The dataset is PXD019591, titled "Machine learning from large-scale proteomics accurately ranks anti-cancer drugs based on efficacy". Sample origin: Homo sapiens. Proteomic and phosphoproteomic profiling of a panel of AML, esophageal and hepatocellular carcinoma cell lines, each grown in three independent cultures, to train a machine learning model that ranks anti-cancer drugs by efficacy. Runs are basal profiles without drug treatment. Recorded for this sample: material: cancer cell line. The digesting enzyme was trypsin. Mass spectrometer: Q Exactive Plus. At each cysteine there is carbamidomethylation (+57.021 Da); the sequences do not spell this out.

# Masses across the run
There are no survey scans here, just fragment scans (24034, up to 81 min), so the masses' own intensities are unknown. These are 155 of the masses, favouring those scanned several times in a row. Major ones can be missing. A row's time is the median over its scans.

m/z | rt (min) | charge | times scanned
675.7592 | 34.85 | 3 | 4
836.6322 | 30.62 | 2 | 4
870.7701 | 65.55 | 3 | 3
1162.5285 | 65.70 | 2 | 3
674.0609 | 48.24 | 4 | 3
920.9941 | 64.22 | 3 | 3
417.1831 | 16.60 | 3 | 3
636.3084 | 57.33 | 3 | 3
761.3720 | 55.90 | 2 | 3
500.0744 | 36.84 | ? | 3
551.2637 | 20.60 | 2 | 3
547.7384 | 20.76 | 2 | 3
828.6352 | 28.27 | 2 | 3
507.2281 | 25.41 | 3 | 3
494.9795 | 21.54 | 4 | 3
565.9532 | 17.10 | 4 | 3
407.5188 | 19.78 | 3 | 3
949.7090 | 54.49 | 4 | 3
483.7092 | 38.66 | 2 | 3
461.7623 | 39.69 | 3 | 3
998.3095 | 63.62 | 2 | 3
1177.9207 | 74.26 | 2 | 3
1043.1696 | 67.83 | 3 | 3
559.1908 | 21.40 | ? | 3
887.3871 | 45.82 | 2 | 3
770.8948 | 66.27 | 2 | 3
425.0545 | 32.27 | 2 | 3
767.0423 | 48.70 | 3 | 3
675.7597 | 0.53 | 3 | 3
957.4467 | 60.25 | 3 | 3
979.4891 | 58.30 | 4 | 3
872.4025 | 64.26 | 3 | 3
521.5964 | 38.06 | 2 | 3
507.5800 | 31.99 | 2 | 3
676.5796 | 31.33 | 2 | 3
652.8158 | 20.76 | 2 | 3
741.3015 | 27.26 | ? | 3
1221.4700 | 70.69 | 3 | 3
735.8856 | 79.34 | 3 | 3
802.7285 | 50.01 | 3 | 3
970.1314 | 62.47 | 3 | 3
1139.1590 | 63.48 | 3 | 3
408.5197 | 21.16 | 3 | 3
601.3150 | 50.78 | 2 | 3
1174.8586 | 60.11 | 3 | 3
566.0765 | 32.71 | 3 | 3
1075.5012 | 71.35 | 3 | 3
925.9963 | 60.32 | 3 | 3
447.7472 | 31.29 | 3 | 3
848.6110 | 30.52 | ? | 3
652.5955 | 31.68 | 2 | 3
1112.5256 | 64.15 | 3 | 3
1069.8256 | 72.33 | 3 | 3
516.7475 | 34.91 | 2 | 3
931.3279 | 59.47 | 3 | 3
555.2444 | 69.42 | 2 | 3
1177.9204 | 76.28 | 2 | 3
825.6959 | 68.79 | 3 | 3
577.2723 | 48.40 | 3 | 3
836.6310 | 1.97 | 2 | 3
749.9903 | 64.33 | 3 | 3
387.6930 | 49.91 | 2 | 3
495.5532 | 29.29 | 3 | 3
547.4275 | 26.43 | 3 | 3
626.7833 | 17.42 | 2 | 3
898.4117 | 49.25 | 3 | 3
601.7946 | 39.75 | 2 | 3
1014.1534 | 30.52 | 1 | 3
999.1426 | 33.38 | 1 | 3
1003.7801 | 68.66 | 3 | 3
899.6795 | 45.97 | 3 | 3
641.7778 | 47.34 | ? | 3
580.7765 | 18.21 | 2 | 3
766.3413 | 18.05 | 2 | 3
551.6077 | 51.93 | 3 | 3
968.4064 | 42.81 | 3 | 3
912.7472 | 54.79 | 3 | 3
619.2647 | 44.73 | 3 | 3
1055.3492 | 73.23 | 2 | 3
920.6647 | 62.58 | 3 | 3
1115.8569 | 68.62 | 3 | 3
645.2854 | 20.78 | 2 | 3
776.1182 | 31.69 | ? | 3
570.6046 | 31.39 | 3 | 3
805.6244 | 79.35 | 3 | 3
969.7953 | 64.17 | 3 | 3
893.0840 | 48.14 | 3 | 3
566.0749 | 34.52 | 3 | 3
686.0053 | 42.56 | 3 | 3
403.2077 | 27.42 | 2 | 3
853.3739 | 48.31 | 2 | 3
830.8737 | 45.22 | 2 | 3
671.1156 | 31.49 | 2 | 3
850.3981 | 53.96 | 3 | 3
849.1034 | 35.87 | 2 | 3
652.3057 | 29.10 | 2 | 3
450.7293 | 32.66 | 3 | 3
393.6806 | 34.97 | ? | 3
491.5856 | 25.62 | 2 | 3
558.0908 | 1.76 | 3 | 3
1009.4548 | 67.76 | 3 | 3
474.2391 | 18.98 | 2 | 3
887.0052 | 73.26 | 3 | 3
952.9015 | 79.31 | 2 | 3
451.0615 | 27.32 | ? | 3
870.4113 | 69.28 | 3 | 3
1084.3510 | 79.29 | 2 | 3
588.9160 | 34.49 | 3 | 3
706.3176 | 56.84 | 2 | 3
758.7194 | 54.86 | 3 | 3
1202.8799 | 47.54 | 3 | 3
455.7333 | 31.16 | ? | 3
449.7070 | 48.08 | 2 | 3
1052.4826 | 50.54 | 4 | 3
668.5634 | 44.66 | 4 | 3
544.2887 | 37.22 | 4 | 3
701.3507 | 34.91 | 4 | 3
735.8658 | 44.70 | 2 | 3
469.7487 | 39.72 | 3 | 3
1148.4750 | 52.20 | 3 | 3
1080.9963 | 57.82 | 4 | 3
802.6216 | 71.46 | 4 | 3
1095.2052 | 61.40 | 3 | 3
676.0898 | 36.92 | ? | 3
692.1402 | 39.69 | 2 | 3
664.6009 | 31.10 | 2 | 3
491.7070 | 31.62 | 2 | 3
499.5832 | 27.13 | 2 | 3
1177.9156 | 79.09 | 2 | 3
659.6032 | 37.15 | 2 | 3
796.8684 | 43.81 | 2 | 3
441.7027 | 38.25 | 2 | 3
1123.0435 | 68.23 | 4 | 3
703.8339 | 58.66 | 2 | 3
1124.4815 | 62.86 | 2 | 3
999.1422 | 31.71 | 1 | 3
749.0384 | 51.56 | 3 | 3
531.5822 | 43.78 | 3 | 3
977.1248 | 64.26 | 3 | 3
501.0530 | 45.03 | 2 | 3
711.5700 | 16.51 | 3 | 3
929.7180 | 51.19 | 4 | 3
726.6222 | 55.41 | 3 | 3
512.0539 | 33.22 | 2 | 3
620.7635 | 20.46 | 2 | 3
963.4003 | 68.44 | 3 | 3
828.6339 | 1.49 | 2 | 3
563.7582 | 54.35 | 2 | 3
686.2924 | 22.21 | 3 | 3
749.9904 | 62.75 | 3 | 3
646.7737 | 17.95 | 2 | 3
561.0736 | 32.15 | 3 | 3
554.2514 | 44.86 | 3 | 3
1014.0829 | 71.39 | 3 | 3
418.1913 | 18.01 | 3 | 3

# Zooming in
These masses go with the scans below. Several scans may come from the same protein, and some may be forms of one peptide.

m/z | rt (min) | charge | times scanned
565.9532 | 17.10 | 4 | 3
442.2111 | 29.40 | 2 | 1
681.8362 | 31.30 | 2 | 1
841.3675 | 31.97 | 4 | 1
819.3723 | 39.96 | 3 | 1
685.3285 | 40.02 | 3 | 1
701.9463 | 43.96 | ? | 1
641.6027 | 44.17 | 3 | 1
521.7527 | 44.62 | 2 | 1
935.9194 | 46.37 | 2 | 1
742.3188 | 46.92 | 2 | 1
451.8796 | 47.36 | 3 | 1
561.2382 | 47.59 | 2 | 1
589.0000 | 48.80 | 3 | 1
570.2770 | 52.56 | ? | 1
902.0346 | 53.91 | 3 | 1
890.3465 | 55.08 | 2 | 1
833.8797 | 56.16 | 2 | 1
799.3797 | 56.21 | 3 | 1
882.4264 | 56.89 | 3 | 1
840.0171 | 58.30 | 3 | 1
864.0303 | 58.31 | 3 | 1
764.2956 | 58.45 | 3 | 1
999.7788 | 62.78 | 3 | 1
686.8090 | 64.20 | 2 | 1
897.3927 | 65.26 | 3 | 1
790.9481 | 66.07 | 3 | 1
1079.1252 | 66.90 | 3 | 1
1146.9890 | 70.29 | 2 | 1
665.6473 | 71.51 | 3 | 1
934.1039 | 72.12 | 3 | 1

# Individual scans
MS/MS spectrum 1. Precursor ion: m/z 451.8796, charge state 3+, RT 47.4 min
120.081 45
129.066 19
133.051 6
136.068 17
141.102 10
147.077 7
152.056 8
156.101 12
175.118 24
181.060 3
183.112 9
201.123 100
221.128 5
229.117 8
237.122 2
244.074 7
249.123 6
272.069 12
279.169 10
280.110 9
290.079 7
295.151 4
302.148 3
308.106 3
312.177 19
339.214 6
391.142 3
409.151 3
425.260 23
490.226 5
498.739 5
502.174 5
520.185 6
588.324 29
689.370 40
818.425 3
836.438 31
Likeliest peptide: DIECFTYLHR
Reliability: near certain
Runners-up: none found
Source protein: RuvB-like 1 (RUVBL1, Q9Y265)
Interpreted peaks: Imm-F at 120.081, y1 at 175.118, a2 at 201.123, internal-FT-CO at 221.128, b2 at 229.117, internal-FT at 249.123, internal-EC-H2O at 272.069, internal-CF-CO at 280.110, internal-EC at 290.079, y2-NH3 at 295.151, internal-CF at 308.106, y2 at 312.177, internal-CFT-H2O at 391.142, internal-CFT at 409.151, y3 at 425.260, y7-NH3^2 at 490.226, y7^2 at 498.739, y4 at 588.324, y5 at 689.370, y6-H2O at 818.425, y6 at 836.438

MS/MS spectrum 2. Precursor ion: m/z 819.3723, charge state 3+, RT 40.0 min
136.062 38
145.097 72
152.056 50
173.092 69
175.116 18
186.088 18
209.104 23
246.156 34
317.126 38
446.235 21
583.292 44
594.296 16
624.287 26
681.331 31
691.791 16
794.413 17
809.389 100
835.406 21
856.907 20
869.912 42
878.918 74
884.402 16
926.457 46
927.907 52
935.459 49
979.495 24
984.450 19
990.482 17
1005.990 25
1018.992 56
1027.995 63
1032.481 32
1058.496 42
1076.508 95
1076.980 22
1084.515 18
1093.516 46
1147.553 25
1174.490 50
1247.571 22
Likeliest peptide: TAMGQLSSQGLHAPTS[Phospho]PEHAEAR
Reliability: very likely
Runners-up: none found
Source protein: Integrator complex assembly factor BRAT1 (BRAT1, Q6PJG6)
Interpreted peaks: a2 at 145.097, b2 at 173.092, y1 at 175.116, internal-GQ at 186.088, internal-HA at 209.104, y2 at 246.156, internal-MGQ at 317.126, y4 at 446.235, y5 at 583.292, b14-H2O^2 at 681.331, y12^2 at 691.791, y7 at 809.389, y16-H3PO4^2 at 835.406, y17-H3PO4^2 at 878.918, y17^2 at 927.907, y18-H3PO4^2 at 935.459, y18^2 at 984.450, y20-H3PO4^2 at 1027.995, y10-H3PO4 at 1076.508, y20^2 at 1076.980, y21-H3PO4^2 at 1093.516, y11-H3PO4 at 1147.553, y10 at 1174.490

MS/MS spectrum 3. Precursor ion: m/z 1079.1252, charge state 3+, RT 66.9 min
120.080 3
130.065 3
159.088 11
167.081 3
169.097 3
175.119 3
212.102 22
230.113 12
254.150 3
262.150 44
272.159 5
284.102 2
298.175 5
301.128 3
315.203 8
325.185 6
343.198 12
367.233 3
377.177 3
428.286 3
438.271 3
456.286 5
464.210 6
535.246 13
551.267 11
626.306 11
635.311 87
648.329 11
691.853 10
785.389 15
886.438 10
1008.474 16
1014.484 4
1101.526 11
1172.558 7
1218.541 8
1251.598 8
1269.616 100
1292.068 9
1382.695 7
Likeliest peptide: ASALLFS[Phospho]S[Phospho]DEEDQWNIPASQTHLASDSR
Reliability: near certain
Runners-up: none found
Source protein: WASH complex subunit 2C (WASHC2C, Q9Y4E1) (or a close relative)
Interpreted peaks: Imm-F at 120.080, internal-PA at 169.097, y1 at 175.119, b3-H2O at 212.102, b3 at 230.113, internal-SAL-H2O at 254.150, y2 at 262.150, internal-SAL at 272.159, internal-WN at 301.128, a4 at 315.203, b4-H2O at 325.185, b4 at 343.198, y3 at 377.177, a5 at 428.286, b5-H2O at 438.271, b5 at 456.286, y4 at 464.210, y5 at 535.246, y10^2 at 551.267, y12-H2O^2 at 626.306, y12^2 at 635.311, y6 at 648.329, y13^2 at 691.853, y7 at 785.389, y8 at 886.438, y10 at 1101.526, y11 at 1172.558, y12-H2O at 1251.598, y12 at 1269.616, y13 at 1382.695

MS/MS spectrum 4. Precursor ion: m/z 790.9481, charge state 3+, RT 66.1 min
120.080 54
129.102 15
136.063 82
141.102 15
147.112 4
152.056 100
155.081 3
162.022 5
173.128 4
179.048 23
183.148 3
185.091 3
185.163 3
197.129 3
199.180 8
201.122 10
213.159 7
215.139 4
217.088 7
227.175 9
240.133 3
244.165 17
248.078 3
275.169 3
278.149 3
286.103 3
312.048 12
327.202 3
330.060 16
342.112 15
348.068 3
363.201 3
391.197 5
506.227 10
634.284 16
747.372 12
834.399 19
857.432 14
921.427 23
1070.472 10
Likeliest peptide: S[Phospho]VAS[Phospho]NQS[Phospho]EMEFSSLQDM[Oxidation]PK
Reliability: very likely
Runners-up: none found
Source protein: Cell cycle and apoptosis regulator protein 2 (CCAR2, Q8N163)
Interpreted peaks: Imm-F at 120.080, y1-H2O at 129.102, y1 at 147.112, b3-H3PO4 at 240.133, y2 at 244.165, y3-CH4SO at 327.202, y3 at 391.197, y4 at 506.227, y5 at 634.284, y6 at 747.372, y7 at 834.399, y8-CH4SO at 857.432, y8 at 921.427

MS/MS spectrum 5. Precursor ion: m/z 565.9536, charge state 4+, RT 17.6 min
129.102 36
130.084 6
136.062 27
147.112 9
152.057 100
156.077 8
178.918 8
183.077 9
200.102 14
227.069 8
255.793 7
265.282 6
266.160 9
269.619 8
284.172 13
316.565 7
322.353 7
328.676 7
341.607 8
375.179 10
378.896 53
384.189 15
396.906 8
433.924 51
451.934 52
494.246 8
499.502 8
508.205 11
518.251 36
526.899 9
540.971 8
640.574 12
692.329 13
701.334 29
Likeliest peptide: KDDSHS[Phospho]AEDS[Phospho]EDEKEDHK
Reliability: long shot
Runners-up: KDDS[Phospho]HSAEDS[Phospho]EDEKEDHK - long shot; KDDS[Phospho]HS[Phospho]AEDSEDEKEDHK - long shot
Too few site-determining ions to place the modification firmly.
Source protein: Nuclear ubiquitous casein and cyclin-dependent kinase substrate 1 (NUCKS1, Q9H1E3), if the peptide is right
Interpreted peaks (first sequence): y1-H2O at 129.102, y1 at 147.112, y3^2 at 200.102, y2-H2O at 266.160, y2 at 284.172, y5^2 at 328.676, y6-H2O^2 at 384.189

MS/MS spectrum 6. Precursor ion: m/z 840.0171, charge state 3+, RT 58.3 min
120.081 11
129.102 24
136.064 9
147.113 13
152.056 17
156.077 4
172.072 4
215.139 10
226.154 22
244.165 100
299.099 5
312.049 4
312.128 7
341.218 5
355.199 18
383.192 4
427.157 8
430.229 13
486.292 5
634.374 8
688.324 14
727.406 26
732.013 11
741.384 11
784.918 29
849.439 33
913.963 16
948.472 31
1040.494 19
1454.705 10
Likeliest peptide: AGNS[Phospho]DS[Phospho]EEDDANGRVELILEPK
Reliability: very likely
Runners-up: none found
Source protein: WASH complex subunit 2C (WASHC2C, Q9Y4E1) (or a close relative)
Interpreted peaks: y1-H2O at 129.102, y1 at 147.113, internal-GN at 172.072, y2-H2O at 226.154, y2 at 244.165, b4-H3PO4 at 312.128, y3-H2O at 355.199, b5-H3PO4 at 427.157, y4 at 486.292, y11^2 at 634.374, y13^2 at 727.406, y14^2 at 784.918, y15^2 at 849.439, y16^2 at 913.963, y17-H3PO4^2 at 948.472

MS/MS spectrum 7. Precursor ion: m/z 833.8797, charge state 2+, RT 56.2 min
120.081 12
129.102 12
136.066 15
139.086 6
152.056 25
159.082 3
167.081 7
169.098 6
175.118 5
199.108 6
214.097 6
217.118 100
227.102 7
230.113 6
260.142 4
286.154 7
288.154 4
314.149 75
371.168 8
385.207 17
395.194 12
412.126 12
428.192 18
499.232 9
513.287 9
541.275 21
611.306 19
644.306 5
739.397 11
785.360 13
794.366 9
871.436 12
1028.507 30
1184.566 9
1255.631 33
Likeliest peptide: S[Phospho]PFGGLGTMKPEPAPT
Reliability: near certain
Runners-up: none found
Source protein: Trinucleotide repeat-containing gene 18 protein (TNRC18, O15417)
Interpreted peaks: Imm-F at 120.081, b2-H3PO4 at 167.081, internal-PA at 169.098, y2-H2O at 199.108, y2 at 217.118, internal-PE at 227.102, internal-MK at 260.142, y3 at 288.154, b3-H3PO4 at 314.149, b4-H3PO4 at 371.168, y4 at 385.207, internal-PEPA at 395.194, b3 at 412.126, b5-H3PO4 at 428.192, b6-H3PO4 at 541.275, y6 at 611.306, y7 at 739.397, y10 at 1028.507, b12-H3PO4 at 1184.566, y13 at 1255.631

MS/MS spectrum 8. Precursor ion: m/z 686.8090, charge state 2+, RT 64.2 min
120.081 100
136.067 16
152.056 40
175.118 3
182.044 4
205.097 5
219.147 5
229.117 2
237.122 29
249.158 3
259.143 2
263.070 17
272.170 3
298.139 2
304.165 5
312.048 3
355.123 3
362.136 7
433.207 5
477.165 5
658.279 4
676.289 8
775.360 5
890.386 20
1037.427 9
Likeliest peptide: FGVEQDVDM[Oxidation]VFA
Reliability: near certain
Runners-up: none found
Source protein: Pyruvate kinase PKM (PKM, P14618)
Interpreted peaks: Imm-F at 120.081, b2 at 205.097, internal-VE at 229.117, y2 at 237.122, internal-DM[Oxidation] at 263.070, b3 at 304.165, internal-VDM[Oxidation] at 362.136, b4 at 433.207, internal-DVDM[Oxidation] at 477.165, b6-H2O at 658.279, b6 at 676.289, b7 at 775.360, b8 at 890.386, b9 at 1037.427

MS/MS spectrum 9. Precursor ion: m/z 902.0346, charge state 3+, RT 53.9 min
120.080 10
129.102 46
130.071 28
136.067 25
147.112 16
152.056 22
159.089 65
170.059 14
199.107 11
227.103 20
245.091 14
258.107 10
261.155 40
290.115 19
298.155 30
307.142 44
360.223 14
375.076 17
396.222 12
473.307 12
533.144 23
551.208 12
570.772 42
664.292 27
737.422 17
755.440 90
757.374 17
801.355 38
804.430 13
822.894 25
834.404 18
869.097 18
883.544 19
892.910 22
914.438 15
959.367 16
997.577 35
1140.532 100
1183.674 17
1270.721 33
Likeliest peptide: WKGY[Phospho]TSDDDTWEPEIHLEDCK
Reliability: long shot
Runners-up: WKGYTS[Phospho]DDDTWEPEIHLEDCK - long shot; WKGYTSDDDT[Phospho]WEPEIHLEDCK - long shot; WKGYT[Phospho]SDDDTWEPEIHLEDCK - long shot
Too few site-determining ions to place the modification firmly.
Source protein: M-phase phosphoprotein 8 (MPHOSPH8, Q99549)
Interpreted peaks (first sequence): y1-H2O at 129.102, y1 at 147.112, Imm-W at 159.089, y2-NH3 at 290.115, b2-NH3 at 298.155, y2 at 307.142, y4 at 551.208, y9^2 at 570.772, y5 at 664.292, y6 at 801.355, y7 at 914.438, y9 at 1140.532

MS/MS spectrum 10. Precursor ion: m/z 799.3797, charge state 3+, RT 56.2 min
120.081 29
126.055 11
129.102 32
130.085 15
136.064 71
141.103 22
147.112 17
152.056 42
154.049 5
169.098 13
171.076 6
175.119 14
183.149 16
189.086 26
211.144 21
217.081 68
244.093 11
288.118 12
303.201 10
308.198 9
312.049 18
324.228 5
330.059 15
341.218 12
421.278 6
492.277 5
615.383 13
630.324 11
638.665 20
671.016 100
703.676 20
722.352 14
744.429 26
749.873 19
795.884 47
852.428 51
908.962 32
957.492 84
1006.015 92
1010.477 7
Likeliest peptide: SEAPPLLFS[Phospho]DEEEKEAQLGVK
Reliability: near certain
Runners-up: none found
Source protein: WASH complex subunit 2C (WASHC2C, Q9Y4E1) (or a close relative)
Interpreted peaks: Imm-F at 120.081, y1-H2O at 129.102, y1-NH3 at 130.085, internal-AP-CO at 141.103, y1 at 147.112, internal-AP at 169.098, internal-PL-CO at 183.149, a2 at 189.086, internal-PL at 211.144, b2 at 217.081, b3 at 288.118, y3 at 303.201, y6^2 at 308.198, internal-PLL at 324.228, internal-PPLL at 421.278, y9-H2O^2 at 492.277, y6 at 615.383, y11^2 at 630.324, y18^3 at 703.676, y13-H3PO4^2 at 722.352, y7 at 744.429, y14-H3PO4^2 at 795.884, y15-H3PO4^2 at 852.428, y16-H3PO4^2 at 908.962, y17-H3PO4^2 at 957.492, y18-H3PO4^2 at 1006.015

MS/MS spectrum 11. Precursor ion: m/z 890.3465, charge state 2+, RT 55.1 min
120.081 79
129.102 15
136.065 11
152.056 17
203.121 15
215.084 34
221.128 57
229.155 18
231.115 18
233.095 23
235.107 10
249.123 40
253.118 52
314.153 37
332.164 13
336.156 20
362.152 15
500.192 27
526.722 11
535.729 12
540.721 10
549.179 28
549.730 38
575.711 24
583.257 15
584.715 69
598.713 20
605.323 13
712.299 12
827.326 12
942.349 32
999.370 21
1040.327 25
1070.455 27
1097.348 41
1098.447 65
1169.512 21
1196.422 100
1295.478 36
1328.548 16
Likeliest peptide: AGDRNS[Phospho]EDDGVVMTFS
Reliability: near certain
Runners-up: none found
Source protein: Protein AATF (AATF, Q9NY61)
Interpreted peaks: Imm-F at 120.081, internal-VM-CO at 203.121, internal-MT-H2O at 215.084, internal-TF-CO at 221.128, internal-VM at 231.115, internal-MT at 233.095, y2-H2O at 235.107, internal-TF at 249.123, y2 at 253.118, internal-VMT-H2O at 314.153, internal-VMT at 332.164, y3-H2O at 336.156, b10-H3PO4^2 at 500.192, b10^2 at 549.179, b11-H3PO4^2 at 549.730, b6-H3PO4 at 583.257, b11^2 at 598.713, b7-H3PO4 at 712.299, b8-H3PO4 at 827.326, b9-H3PO4 at 942.349, b10-H3PO4 at 999.370, b9 at 1040.327, b10 at 1097.348, b11-H3PO4 at 1098.447, b11 at 1196.422, b12 at 1295.478, b13-H3PO4 at 1328.548

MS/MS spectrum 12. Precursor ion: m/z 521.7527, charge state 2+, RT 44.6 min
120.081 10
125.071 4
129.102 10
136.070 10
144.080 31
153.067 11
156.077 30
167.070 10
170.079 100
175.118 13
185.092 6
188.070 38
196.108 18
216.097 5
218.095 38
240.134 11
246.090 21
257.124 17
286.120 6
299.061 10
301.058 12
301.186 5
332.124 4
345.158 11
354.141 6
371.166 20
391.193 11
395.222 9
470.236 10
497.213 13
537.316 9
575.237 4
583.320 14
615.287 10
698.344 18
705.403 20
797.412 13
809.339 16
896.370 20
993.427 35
Likeliest peptide: NMVDLVNTH
Reliability: near certain
Runners-up: none found
Source protein: Serine/threonine-protein phosphatase 6 regulatory subunit 1 (PPP6R1, Q9UPN7)
Interpreted peaks: y1 at 156.077, a2 at 218.095, b2 at 246.090, y2 at 257.124, b3 at 345.158, y3-NH3 at 354.141, y3 at 371.166, y4 at 470.236, y5 at 583.320, y6 at 698.344, y7 at 797.412

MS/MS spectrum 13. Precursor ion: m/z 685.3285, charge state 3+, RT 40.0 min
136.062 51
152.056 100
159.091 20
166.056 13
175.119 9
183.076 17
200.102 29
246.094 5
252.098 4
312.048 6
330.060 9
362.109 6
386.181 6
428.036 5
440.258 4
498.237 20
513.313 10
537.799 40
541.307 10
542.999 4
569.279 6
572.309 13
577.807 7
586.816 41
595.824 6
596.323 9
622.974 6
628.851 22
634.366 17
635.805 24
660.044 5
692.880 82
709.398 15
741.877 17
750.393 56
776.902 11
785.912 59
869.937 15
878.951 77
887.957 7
Likeliest peptide: AQWADGAIS[Phospho]PNGHRPQLR
Reliability: near certain
Runners-up: none found
Source protein: WASH complex subunit 2C (WASHC2C, Q9Y4E1) (or a close relative)
Interpreted peaks: Imm-W at 159.091, y1 at 175.119, b2-NH3 at 183.076, b2 at 200.102, b3 at 386.181, y4 at 513.313, y9^2 at 537.799, y10-H3PO4^2 at 572.309, y11-H3PO4^2 at 628.851, y13-H3PO4^2 at 692.880, y14-H3PO4^2 at 750.393, y15-H3PO4^2 at 785.912, y16-H3PO4^2 at 878.951

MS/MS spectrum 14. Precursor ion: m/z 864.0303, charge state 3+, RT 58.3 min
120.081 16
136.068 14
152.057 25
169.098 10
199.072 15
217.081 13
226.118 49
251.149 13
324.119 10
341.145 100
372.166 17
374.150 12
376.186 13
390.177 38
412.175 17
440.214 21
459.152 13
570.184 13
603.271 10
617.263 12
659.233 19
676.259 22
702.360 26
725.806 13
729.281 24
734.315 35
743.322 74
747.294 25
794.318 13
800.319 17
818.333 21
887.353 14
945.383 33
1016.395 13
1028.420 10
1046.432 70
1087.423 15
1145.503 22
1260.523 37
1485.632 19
Likeliest peptide: QMDTEAAASEAPQDVTY[Phospho]AQLHSF
Reliability: very likely
Runners-up: none found
Source protein: Leukocyte immunoglobulin-like receptor subfamily B member 4 (LILRB4, Q8NHJ6)
Interpreted peaks: Imm-F at 120.081, internal-AP at 169.098, internal-DT-H2O at 199.072, internal-DT at 217.081, internal-PQ at 226.118, internal-LH at 251.149, internal-PQD at 341.145, y3-H2O at 372.166, y3 at 390.177, internal-PQDV at 440.214, b4-NH3 at 459.152, b6-NH3 at 659.233, b6 at 676.259, y6 at 702.360, b7-H2O at 729.281, y12-H2O^2 at 734.315, y12^2 at 743.322, b7 at 747.294, b8-H2O at 800.319, b8 at 818.333, b9-H2O at 887.353, y7 at 945.383, b10-H2O at 1016.395, y8-H2O at 1028.420, y8 at 1046.432, b11-H2O at 1087.423, y9 at 1145.503, y10 at 1260.523, y12 at 1485.632

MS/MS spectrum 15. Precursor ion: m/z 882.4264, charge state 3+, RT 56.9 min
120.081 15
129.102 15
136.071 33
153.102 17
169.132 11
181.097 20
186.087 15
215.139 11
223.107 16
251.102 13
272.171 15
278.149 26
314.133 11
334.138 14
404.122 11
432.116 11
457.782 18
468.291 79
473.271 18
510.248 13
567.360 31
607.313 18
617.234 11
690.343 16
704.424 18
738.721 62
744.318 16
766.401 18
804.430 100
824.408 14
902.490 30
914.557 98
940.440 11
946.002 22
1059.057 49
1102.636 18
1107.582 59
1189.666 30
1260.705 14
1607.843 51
Likeliest peptide: SYT[Phospho]PPESPVPSYASSTPLHVPVPR
Reliability: very likely
Runners-up: S[Phospho]YTPPESPVPSYASSTPLHVPVPR - long shot
Too few site-determining ions to place the modification firmly.
Source protein: Transcription factor ETV6 (ETV6, P41212)
Interpreted peaks (first sequence): a2 at 223.107, b2 at 251.102, y2 at 272.171, internal-PES at 314.133, b3-H3PO4 at 334.138, a3 at 404.122, b3 at 432.116, y8^2 at 457.782, y4 at 468.291, y5 at 567.360, y6 at 704.424, y21^3 at 738.721, b7-H3PO4 at 744.318, y15^2 at 804.430, y17^2 at 902.490, y8 at 914.557, b9-H3PO4 at 940.440, y18^2 at 946.002, y20^2 at 1059.057, y10 at 1102.636, y21^2 at 1107.582, y11 at 1189.666, y12 at 1260.705, y15 at 1607.843

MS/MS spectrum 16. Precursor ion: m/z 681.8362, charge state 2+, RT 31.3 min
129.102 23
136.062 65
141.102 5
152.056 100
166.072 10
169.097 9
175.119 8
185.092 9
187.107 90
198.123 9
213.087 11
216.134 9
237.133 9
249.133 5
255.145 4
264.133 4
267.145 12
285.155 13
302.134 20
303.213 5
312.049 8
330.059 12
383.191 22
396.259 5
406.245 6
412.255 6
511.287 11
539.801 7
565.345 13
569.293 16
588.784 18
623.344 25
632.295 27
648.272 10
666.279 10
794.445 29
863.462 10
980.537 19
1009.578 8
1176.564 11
Likeliest peptide: KSS[Phospho]PSVKPAVDPA
Reliability: very likely
Runners-up: none found
Source protein: Anamorsin (CIAPIN1, Q6FI81)
Interpreted peaks: y2-H2O at 169.097, y2 at 187.107, b2-H2O at 198.123, b2 at 216.134, b3-H3PO4 at 285.155, y3 at 302.134, y4-H2O at 383.191, internal-VKPA at 396.259, internal-PSVK at 412.255, b11-H3PO4^2 at 539.801, y6 at 569.293, b11^2 at 588.784, b6-H2O at 648.272, b6 at 666.279, y10 at 980.537, b11 at 1176.564

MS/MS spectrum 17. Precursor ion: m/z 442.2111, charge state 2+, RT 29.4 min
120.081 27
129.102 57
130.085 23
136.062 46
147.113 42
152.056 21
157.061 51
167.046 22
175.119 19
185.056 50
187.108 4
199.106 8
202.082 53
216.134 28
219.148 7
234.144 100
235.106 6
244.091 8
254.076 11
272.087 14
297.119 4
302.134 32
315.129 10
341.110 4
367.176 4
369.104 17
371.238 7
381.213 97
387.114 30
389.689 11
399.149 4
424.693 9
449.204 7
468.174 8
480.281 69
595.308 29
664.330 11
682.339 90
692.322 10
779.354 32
Likeliest peptide: SNSDVFSK
Reliability: near certain
Runners-up: none found
Source protein: Protein disulfide-isomerase (P4HB, P07237)
Interpreted peaks: Imm-F at 120.081, y1-H2O at 129.102, y1-NH3 at 130.085, y1 at 147.113, b2-NH3 at 185.056, b2 at 202.082, y2-H2O at 216.134, y2 at 234.144, internal-FS at 235.106, b3-NH3 at 272.087, internal-SDV at 302.134, y3 at 381.213, b4-NH3 at 387.114, y7-H2O^2 at 389.689, internal-SDVF at 449.204, y4 at 480.281, y5 at 595.308, y6-H2O at 664.330, y6 at 682.339, y7-NH3 at 779.354

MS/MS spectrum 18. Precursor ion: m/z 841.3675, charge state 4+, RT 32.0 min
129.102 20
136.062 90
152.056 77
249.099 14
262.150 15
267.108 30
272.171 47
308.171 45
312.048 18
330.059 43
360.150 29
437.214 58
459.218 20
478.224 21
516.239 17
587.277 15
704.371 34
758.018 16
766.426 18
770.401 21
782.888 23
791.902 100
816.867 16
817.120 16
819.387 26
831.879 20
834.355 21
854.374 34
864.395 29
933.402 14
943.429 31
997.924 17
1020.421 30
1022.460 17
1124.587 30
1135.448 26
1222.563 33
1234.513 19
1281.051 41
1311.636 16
Likeliest peptide: VAHEPVAPPEDKESESEAKVDGETAS[Phospho]DSESR
Reliability: toss-up
Runners-up: VAHEPVAPPEDKESESEAKVDGET[Phospho]ASDSESR - long shot
Too few site-determining ions to place the modification firmly.
Source protein: Phosphatidate cytidylyltransferase 2 (CDS2, O95674)
Interpreted peaks (first sequence): y2 at 262.150, b3 at 308.171, b4 at 437.214, y4 at 478.224, b7 at 704.371, precursor-H3PO4^4 at 816.867, precursor-H3PO4^4 iso1 at 817.120, y8-H3PO4 at 834.355, y18-H3PO4^2 at 933.402, b18-NH3^2 at 943.429, y19-H3PO4^2 at 997.924, y10-H3PO4 at 1020.421, y11-H3PO4 at 1135.448, y12-H3PO4 at 1234.513, y24-H3PO4^2 at 1281.051

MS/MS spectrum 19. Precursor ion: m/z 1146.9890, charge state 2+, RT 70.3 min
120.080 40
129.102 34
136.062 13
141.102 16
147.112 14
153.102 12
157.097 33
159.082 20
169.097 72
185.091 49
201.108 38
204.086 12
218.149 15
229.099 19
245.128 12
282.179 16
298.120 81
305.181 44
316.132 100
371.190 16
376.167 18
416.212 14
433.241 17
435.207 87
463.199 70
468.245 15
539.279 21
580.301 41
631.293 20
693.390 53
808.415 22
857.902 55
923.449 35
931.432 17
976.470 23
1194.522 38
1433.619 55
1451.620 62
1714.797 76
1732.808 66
Likeliest peptide: SPMFPALGEASS[Phospho]DDDLFQSAK
Reliability: toss-up
Runners-up: SPMFPALGEAS[Phospho]SDDDLFQSAK - toss-up
Too few site-determining ions to place the modification firmly.
Source protein: WASH complex subunit 2C (WASHC2C, Q9Y4E1) (or a close relative)
Interpreted peaks (first sequence): Imm-F at 120.080, y1-H2O at 129.102, internal-PA-CO at 141.102, y1 at 147.112, a2 at 157.097, internal-PA at 169.097, b2 at 185.091, y2 at 218.149, internal-PM at 229.099, internal-FP at 245.128, internal-PAL at 282.179, b3-H2O at 298.120, y3 at 305.181, b3 at 316.132, internal-ALGE at 371.190, internal-PMF at 376.167, y4-NH3 at 416.212, y4 at 433.241, a4 at 435.207, b4 at 463.199, internal-PALGE at 468.245, internal-PALGEA at 539.279, y5 at 580.301, b6 at 631.293, y6 at 693.390, y7 at 808.415, y8 at 923.449, y11-H3PO4 at 1194.522, y14-H3PO4 at 1451.620, y17-H3PO4 at 1732.808

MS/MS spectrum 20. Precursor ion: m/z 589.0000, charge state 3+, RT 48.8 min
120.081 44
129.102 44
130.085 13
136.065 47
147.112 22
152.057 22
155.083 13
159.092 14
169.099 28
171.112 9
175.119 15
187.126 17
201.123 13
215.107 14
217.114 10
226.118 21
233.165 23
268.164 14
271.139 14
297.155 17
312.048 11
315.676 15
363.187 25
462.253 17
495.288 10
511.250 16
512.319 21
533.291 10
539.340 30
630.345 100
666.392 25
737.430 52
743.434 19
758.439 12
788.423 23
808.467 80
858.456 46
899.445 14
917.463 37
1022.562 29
Likeliest peptide: KGVNLPGAAVDLPAVSEK
Reliability: near certain
Runners-up: none found
Source protein: Pyruvate kinase PKM (PKM, P14618)
Interpreted peaks: y1-H2O at 129.102, y1-NH3 at 130.085, y1 at 147.112, internal-PG at 155.083, b2-NH3 at 169.099, internal-AV at 171.112, internal-PGA at 226.118, b3-NH3 at 268.164, internal-GVN at 271.139, internal-PGAA at 297.155, y6^2 at 315.676, y3 at 363.187, y4 at 462.253, b5-NH3 at 495.288, internal-PGAAVD at 511.250, b5 at 512.319, y5 at 533.291, y6 at 630.345, b7 at 666.392, b8 at 737.430, y7 at 743.434, b9 at 808.467, y8 at 858.456, b11 at 1022.562

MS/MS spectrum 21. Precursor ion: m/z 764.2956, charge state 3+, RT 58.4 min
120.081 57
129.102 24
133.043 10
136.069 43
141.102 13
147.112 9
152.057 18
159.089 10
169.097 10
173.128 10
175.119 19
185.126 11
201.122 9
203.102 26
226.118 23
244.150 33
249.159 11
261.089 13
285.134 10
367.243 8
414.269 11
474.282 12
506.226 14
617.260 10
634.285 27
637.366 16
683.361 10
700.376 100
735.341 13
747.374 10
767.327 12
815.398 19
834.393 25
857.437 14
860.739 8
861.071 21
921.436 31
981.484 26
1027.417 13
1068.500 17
Likeliest peptide: S[Phospho]VAS[Phospho]NQSEMEFSSLQDM[Oxidation]PK
Reliability: toss-up
Runners-up: S[Phospho]VASNQS[Phospho]EMEFSSLQDM[Oxidation]PK - long shot; SVAS[Phospho]NQS[Phospho]EMEFSSLQDM[Oxidation]PK - long shot
Too few site-determining ions to place the modification firmly.
Source protein: Cell cycle and apoptosis regulator protein 2 (CCAR2, Q8N163)
Interpreted peaks (first sequence): Imm-F at 120.081, y1-H2O at 129.102, y1 at 147.112, b2-H3PO4 at 169.097, y4 at 506.226, y5-NH3 at 617.260, y5 at 634.285, y6 at 747.374, y7 at 834.393, y8-CH4SO at 857.437, y8 at 921.436, y9 at 1068.500

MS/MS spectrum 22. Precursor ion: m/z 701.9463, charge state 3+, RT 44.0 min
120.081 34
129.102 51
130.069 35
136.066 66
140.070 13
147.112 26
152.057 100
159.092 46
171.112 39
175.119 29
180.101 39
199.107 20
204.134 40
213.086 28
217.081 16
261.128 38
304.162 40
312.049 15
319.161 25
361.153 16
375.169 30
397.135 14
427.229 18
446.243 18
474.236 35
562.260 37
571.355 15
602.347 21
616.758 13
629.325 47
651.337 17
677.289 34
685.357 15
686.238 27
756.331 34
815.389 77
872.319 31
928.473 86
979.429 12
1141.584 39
Likeliest peptide: KSSTS[Phospho]DWPTDNQDGWDGK
Reliability: long shot
Runners-up: KSS[Phospho]TSDWPTDNQDGWDGK - long shot; KS[Phospho]STSDWPTDNQDGWDGK - long shot; KSST[Phospho]SDWPTDNQDGWDGK - long shot
Too few site-determining ions to place the modification firmly.
Source protein: Histone acetyltransferase KAT6A (KAT6A, Q92794)
Interpreted peaks (first sequence): y1-H2O at 129.102, y1 at 147.112, Imm-W at 159.092, b2-NH3 at 199.107, y2 at 204.134, y3 at 319.161, y5 at 562.260, y11^2 at 616.758, y6 at 677.289, b6 at 686.238, b7 at 872.319

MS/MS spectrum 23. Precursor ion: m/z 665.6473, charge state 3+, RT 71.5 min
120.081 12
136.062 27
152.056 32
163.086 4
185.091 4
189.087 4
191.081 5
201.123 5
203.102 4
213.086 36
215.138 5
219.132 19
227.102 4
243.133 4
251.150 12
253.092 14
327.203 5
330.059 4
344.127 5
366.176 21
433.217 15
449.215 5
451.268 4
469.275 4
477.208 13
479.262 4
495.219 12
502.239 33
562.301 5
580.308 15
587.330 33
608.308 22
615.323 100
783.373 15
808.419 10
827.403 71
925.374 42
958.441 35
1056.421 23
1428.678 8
Likeliest peptide: RFES[Phospho]IPDMLELDHLTV
Reliability: near certain
Runners-up: none found
Source protein: UTP--glucose-1-phosphate uridylyltransferase (UGP2, Q16851)
Interpreted peaks: Imm-F at 120.081, internal-PD-CO at 185.091, y2-H2O at 201.123, internal-PD at 213.086, internal-LT at 215.138, y2 at 219.132, internal-LE at 243.133, internal-HL at 251.150, internal-DH at 253.092, internal-PDM at 344.127, internal-LDH at 366.176, b3 at 433.217, y4-H2O at 451.268, y4 at 469.275, internal-LDHL at 479.262, internal-ELDH at 495.219, b4-H3PO4 at 502.239, b5-H3PO4 at 615.323, b13-H3PO4^2 at 783.373, y7-H2O at 808.419, b7-H3PO4 at 827.403, b7 at 925.374, b8-H3PO4 at 958.441, b8 at 1056.421, b12-H3PO4 at 1428.678

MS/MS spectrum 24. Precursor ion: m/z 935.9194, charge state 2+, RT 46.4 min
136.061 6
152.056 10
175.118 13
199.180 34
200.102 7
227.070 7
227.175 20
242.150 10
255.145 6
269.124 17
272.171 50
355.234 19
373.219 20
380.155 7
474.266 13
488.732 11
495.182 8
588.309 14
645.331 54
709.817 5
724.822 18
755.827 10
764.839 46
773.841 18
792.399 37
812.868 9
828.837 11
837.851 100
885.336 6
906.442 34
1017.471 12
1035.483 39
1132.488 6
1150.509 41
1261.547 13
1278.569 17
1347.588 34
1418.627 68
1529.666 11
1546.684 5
Likeliest peptide: LLQAS[Phospho]QDENFGNTTPR
Reliability: near certain
Runners-up: none found
Source protein: Nuclear pore complex protein Nup107 (NUP107, P57740)
Interpreted peaks: y1 at 175.118, a2 at 199.180, internal-QA at 200.102, b2 at 227.175, internal-LQ at 242.150, y2-NH3 at 255.145, y2 at 272.171, b3 at 355.234, y3 at 373.219, y4 at 474.266, y5 at 588.309, y6 at 645.331, y13-H3PO4^2 at 709.817, y14-H3PO4^2 at 773.841, y7 at 792.399, y8 at 906.442, y9-H2O at 1017.471, y9 at 1035.483, y10 at 1150.509, y11-NH3 at 1261.547, y11 at 1278.569, y12-H3PO4 at 1347.588, y13-H3PO4 at 1418.627, y14-H3PO4 at 1546.684

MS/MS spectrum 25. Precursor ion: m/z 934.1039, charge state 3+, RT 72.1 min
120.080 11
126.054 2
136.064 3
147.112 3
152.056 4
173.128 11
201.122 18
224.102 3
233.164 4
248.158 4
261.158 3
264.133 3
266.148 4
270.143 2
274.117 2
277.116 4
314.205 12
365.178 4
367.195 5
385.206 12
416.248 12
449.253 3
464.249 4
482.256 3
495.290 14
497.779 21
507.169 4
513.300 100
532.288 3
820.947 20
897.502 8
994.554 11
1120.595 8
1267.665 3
Likeliest peptide: SLLFEDDVDSGGSLFGS[Phospho]PPTSVPPATK
Reliability: very likely
Runners-up: none found
Source protein: WASH complex subunit 2C (WASHC2C, Q9Y4E1) (or a close relative)
Interpreted peaks: Imm-F at 120.080, y1 at 147.112, a2 at 173.128, b2 at 201.122, internal-LF-CO at 233.164, y2 at 248.158, internal-LF at 261.158, internal-PPA at 266.148, internal-PAT at 270.143, internal-FE at 277.116, b3 at 314.205, internal-PPAT at 367.195, internal-PTSV at 385.206, y4 at 416.248, y9^2 at 449.253, internal-PPTSV at 482.256, y5-H2O at 495.290, y10^2 at 497.779, internal-FEDD at 507.169, y5 at 513.300, y11-H3PO4^2 at 532.288, y9 at 897.502, y10 at 994.554, y12-H3PO4 at 1120.595, y13-H3PO4 at 1267.665

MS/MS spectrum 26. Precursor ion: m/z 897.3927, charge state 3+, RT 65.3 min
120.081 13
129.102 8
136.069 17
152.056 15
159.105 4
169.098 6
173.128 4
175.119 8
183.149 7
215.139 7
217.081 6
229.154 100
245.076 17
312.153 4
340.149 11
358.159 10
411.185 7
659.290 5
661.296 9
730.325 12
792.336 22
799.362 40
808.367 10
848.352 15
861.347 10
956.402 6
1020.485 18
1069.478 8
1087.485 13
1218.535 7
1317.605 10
Likeliest peptide: EDLAYMNHIMVSVS[Phospho]PPEEHAMPI
Reliability: likely
Runners-up: EDLAYMNHIMVS[Phospho]VSPPEEHAMPI - long shot
Too few site-determining ions to place the modification firmly.
Source protein: Transcription factor ETV6 (ETV6, P41212)
Interpreted peaks (first sequence): a2 at 217.081, y2 at 229.154, b2 at 245.076, b3-H2O at 340.149, b3 at 358.159, b4-H2O at 411.185, b11^2 at 659.290, internal-PPEEHA at 661.296, y7-H2O at 808.367, b8-H2O at 956.402, y9 at 1020.485, b9-H2O at 1069.478, b9 at 1087.485, b10 at 1218.535, b11 at 1317.605

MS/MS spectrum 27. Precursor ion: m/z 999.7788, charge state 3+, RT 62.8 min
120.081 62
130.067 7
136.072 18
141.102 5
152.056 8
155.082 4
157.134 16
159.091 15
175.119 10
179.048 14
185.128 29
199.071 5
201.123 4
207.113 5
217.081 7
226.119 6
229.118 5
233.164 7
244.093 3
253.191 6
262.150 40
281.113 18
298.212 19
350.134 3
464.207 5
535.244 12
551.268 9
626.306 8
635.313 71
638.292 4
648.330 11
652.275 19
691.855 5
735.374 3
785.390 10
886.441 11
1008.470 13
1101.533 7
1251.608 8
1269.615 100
Likeliest peptide: ALLFSS[Phospho]DEEDQWNIPASQTHLASDSR
Reliability: toss-up
Runners-up: ALLFS[Phospho]SDEEDQWNIPASQTHLASDSR - toss-up
Too few site-determining ions to place the modification firmly.
Source protein: WASH complex subunit 2C (WASHC2C, Q9Y4E1) (or a close relative)
Interpreted peaks (first sequence): Imm-F at 120.081, a2 at 157.134, Imm-W at 159.091, y1 at 175.119, b2 at 185.128, internal-DQ at 244.093, y2 at 262.150, b3 at 298.212, y4 at 464.207, y5 at 535.244, y10^2 at 551.268, y12-H2O^2 at 626.306, y12^2 at 635.313, y6 at 648.330, y13^2 at 691.855, y7 at 785.390, y8 at 886.441, y10 at 1101.533, y12-H2O at 1251.608, y12 at 1269.615

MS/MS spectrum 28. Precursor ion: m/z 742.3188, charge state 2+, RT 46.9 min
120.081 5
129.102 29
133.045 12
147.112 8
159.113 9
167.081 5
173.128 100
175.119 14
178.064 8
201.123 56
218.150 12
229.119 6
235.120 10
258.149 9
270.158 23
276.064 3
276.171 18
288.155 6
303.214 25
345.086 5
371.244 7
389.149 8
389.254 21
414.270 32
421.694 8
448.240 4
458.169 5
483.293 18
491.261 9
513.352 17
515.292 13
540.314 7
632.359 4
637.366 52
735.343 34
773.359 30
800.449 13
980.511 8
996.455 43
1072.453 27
Likeliest peptide: SILDCCPGS[Phospho]PVAK
Reliability: near certain
Runners-up: none found
Source protein: Inactive tyrosine-protein kinase PRAG1 (PRAG1, Q86YV5)
Interpreted peaks: y1-H2O at 129.102, y1 at 147.112, a2 at 173.128, b2 at 201.123, y2 at 218.150, internal-LD at 229.119, internal-DC at 276.064, internal-LDC at 389.149, y4 at 414.270, y5-H3PO4 at 483.293, y6-H3PO4 at 540.314, y7-H3PO4 at 637.366, y7 at 735.343, y10-H3PO4 at 1072.453

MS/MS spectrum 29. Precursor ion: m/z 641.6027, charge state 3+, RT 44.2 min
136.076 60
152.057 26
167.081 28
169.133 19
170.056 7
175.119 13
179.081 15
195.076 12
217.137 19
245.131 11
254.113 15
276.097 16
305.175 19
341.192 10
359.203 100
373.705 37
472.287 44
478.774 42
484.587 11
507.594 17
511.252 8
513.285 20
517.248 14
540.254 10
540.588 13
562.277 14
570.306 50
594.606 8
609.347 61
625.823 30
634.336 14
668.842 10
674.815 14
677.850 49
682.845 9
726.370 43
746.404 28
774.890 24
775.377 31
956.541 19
Likeliest peptide: unassigned

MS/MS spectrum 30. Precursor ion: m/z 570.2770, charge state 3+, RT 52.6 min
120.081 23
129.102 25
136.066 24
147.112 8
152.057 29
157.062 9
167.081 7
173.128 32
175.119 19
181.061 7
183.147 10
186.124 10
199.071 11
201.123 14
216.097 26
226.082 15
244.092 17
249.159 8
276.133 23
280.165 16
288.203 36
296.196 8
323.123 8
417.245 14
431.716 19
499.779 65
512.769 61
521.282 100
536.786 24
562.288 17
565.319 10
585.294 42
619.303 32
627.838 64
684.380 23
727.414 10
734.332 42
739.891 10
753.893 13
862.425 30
Likeliest peptide: NELLS[Phospho]PLKDSDEIR
Reliability: near certain
Runners-up: none found
Source protein: AF4/FMR2 family member 3 (AFF3, P51826)
Interpreted peaks: y1 at 175.119, a2 at 216.097, b2-H2O at 226.082, b2 at 244.092, y2 at 288.203, y3 at 417.245, y7^2 at 431.716, y9^2 at 536.786, y5 at 619.303, y11-H3PO4^2 at 627.838, y12-H3PO4^2 at 684.380, y6 at 734.332, y7 at 862.425

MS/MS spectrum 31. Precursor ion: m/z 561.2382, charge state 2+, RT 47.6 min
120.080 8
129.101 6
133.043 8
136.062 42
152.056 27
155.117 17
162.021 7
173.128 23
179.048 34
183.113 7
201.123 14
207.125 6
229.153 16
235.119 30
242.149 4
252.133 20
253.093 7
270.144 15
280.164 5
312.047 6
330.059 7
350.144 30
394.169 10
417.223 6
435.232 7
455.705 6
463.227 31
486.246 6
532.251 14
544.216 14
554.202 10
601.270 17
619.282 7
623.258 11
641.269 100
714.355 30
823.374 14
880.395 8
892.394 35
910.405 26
Likeliest peptide: ISS[Phospho]IPHDLC
Reliability: very likely
Runners-up: none found
Source protein: Stromal interaction molecule 2 (STIM2, Q9P246)
Interpreted peaks: Imm-C(cam) at 133.043, a2 at 173.128, y1 at 179.048, b2-H2O at 183.113, b2 at 201.123, b3-H3PO4 at 270.144, internal-PHD at 350.144, y8-H3PO4^2 at 455.705, internal-IPHD at 463.227, y4 at 544.216, y5-H2O at 623.258, y5 at 641.269, y7-H3PO4 at 823.374, y8-H3PO4 at 910.405

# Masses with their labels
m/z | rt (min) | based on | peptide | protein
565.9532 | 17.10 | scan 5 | KDDSHS[Phospho]AEDS[Phospho]EDEKEDHK (only a guess) | NUCKS1, if the peptide is right
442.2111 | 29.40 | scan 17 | SNSDVFSK | P4HB
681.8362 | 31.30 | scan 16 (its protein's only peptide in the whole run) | KSS[Phospho]PSVKPAVDPA | CIAPIN1 (rests on one peptide)
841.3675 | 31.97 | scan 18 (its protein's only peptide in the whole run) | VAHEPVAPPEDKESESEAKVDGETAS[Phospho]DSESR (site uncertain) | CDS2 (rests on one peptide)
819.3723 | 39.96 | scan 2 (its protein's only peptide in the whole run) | TAMGQLSSQGLHAPTS[Phospho]PEHAEAR | BRAT1 (rests on one peptide)
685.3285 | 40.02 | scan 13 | AQWADGAIS[Phospho]PNGHRPQLR | WASHC2C (or a close relative)
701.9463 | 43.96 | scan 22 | KSSTS[Phospho]DWPTDNQDGWDGK (site uncertain) | KAT6A
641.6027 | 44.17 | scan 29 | unlabelled | -
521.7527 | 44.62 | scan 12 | NMVDLVNTH | PPP6R1
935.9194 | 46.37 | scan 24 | LLQAS[Phospho]QDENFGNTTPR | NUP107
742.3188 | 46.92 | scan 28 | SILDCCPGS[Phospho]PVAK | PRAG1
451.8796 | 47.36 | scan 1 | DIECFTYLHR | RUVBL1
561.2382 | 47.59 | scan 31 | ISS[Phospho]IPHDLC | STIM2
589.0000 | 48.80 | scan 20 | KGVNLPGAAVDLPAVSEK | PKM
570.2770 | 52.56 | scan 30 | NELLS[Phospho]PLKDSDEIR | AFF3
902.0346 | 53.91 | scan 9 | WKGY[Phospho]TSDDDTWEPEIHLEDCK (site uncertain) | MPHOSPH8
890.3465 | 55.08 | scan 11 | AGDRNS[Phospho]EDDGVVMTFS | AATF
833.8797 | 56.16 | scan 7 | S[Phospho]PFGGLGTMKPEPAPT | TNRC18
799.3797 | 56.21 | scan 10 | SEAPPLLFS[Phospho]DEEEKEAQLGVK | WASHC2C (or a close relative)
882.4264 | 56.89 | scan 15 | SYT[Phospho]PPESPVPSYASSTPLHVPVPR (site uncertain) | ETV6
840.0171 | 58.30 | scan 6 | AGNS[Phospho]DS[Phospho]EEDDANGRVELILEPK | WASHC2C (or a close relative)
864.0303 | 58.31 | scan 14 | QMDTEAAASEAPQDVTY[Phospho]AQLHSF | LILRB4
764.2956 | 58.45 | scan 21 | S[Phospho]VAS[Phospho]NQSEMEFSSLQDM[Oxidation]PK (site uncertain) | CCAR2
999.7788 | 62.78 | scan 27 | ALLFSS[Phospho]DEEDQWNIPASQTHLASDSR (site uncertain) | WASHC2C (or a close relative)
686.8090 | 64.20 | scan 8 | FGVEQDVDM[Oxidation]VFA | PKM
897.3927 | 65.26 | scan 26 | EDLAYMNHIMVSVS[Phospho]PPEEHAMPI (site uncertain) | ETV6
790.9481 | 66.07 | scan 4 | S[Phospho]VAS[Phospho]NQS[Phospho]EMEFSSLQDM[Oxidation]PK | CCAR2
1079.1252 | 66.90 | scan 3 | ASALLFS[Phospho]S[Phospho]DEEDQWNIPASQTHLASDSR | WASHC2C (or a close relative)
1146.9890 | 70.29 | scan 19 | SPMFPALGEASS[Phospho]DDDLFQSAK (site uncertain) | WASHC2C (or a close relative)
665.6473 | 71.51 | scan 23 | RFES[Phospho]IPDMLELDHLTV | UGP2
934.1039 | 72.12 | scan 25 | SLLFEDDVDSGGSLFGS[Phospho]PPTSVPPATK | WASHC2C (or a close relative)

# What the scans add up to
- Scans 3, 6, 10, 13, 19, 25 and 27: 7 peptides of WASH complex subunit 2C (WASHC2C, Q9Y4E1). These scans cover residues 155-176, 613-640, 688-714, 720-740, 1067-1084 and 1169-1189 of its 1341 residues. Each could also come from a close relative.
- Scans 8 and 20: 2 peptides of Pyruvate kinase PKM (PKM, P14618). These scans cover residues 207-224 and 231-242 of its 531 residues.
- Scans 15 and 26: 2 peptides of Transcription factor ETV6 (ETV6, P41212). These scans cover residues 16-39 and 310-332 of its 452 residues.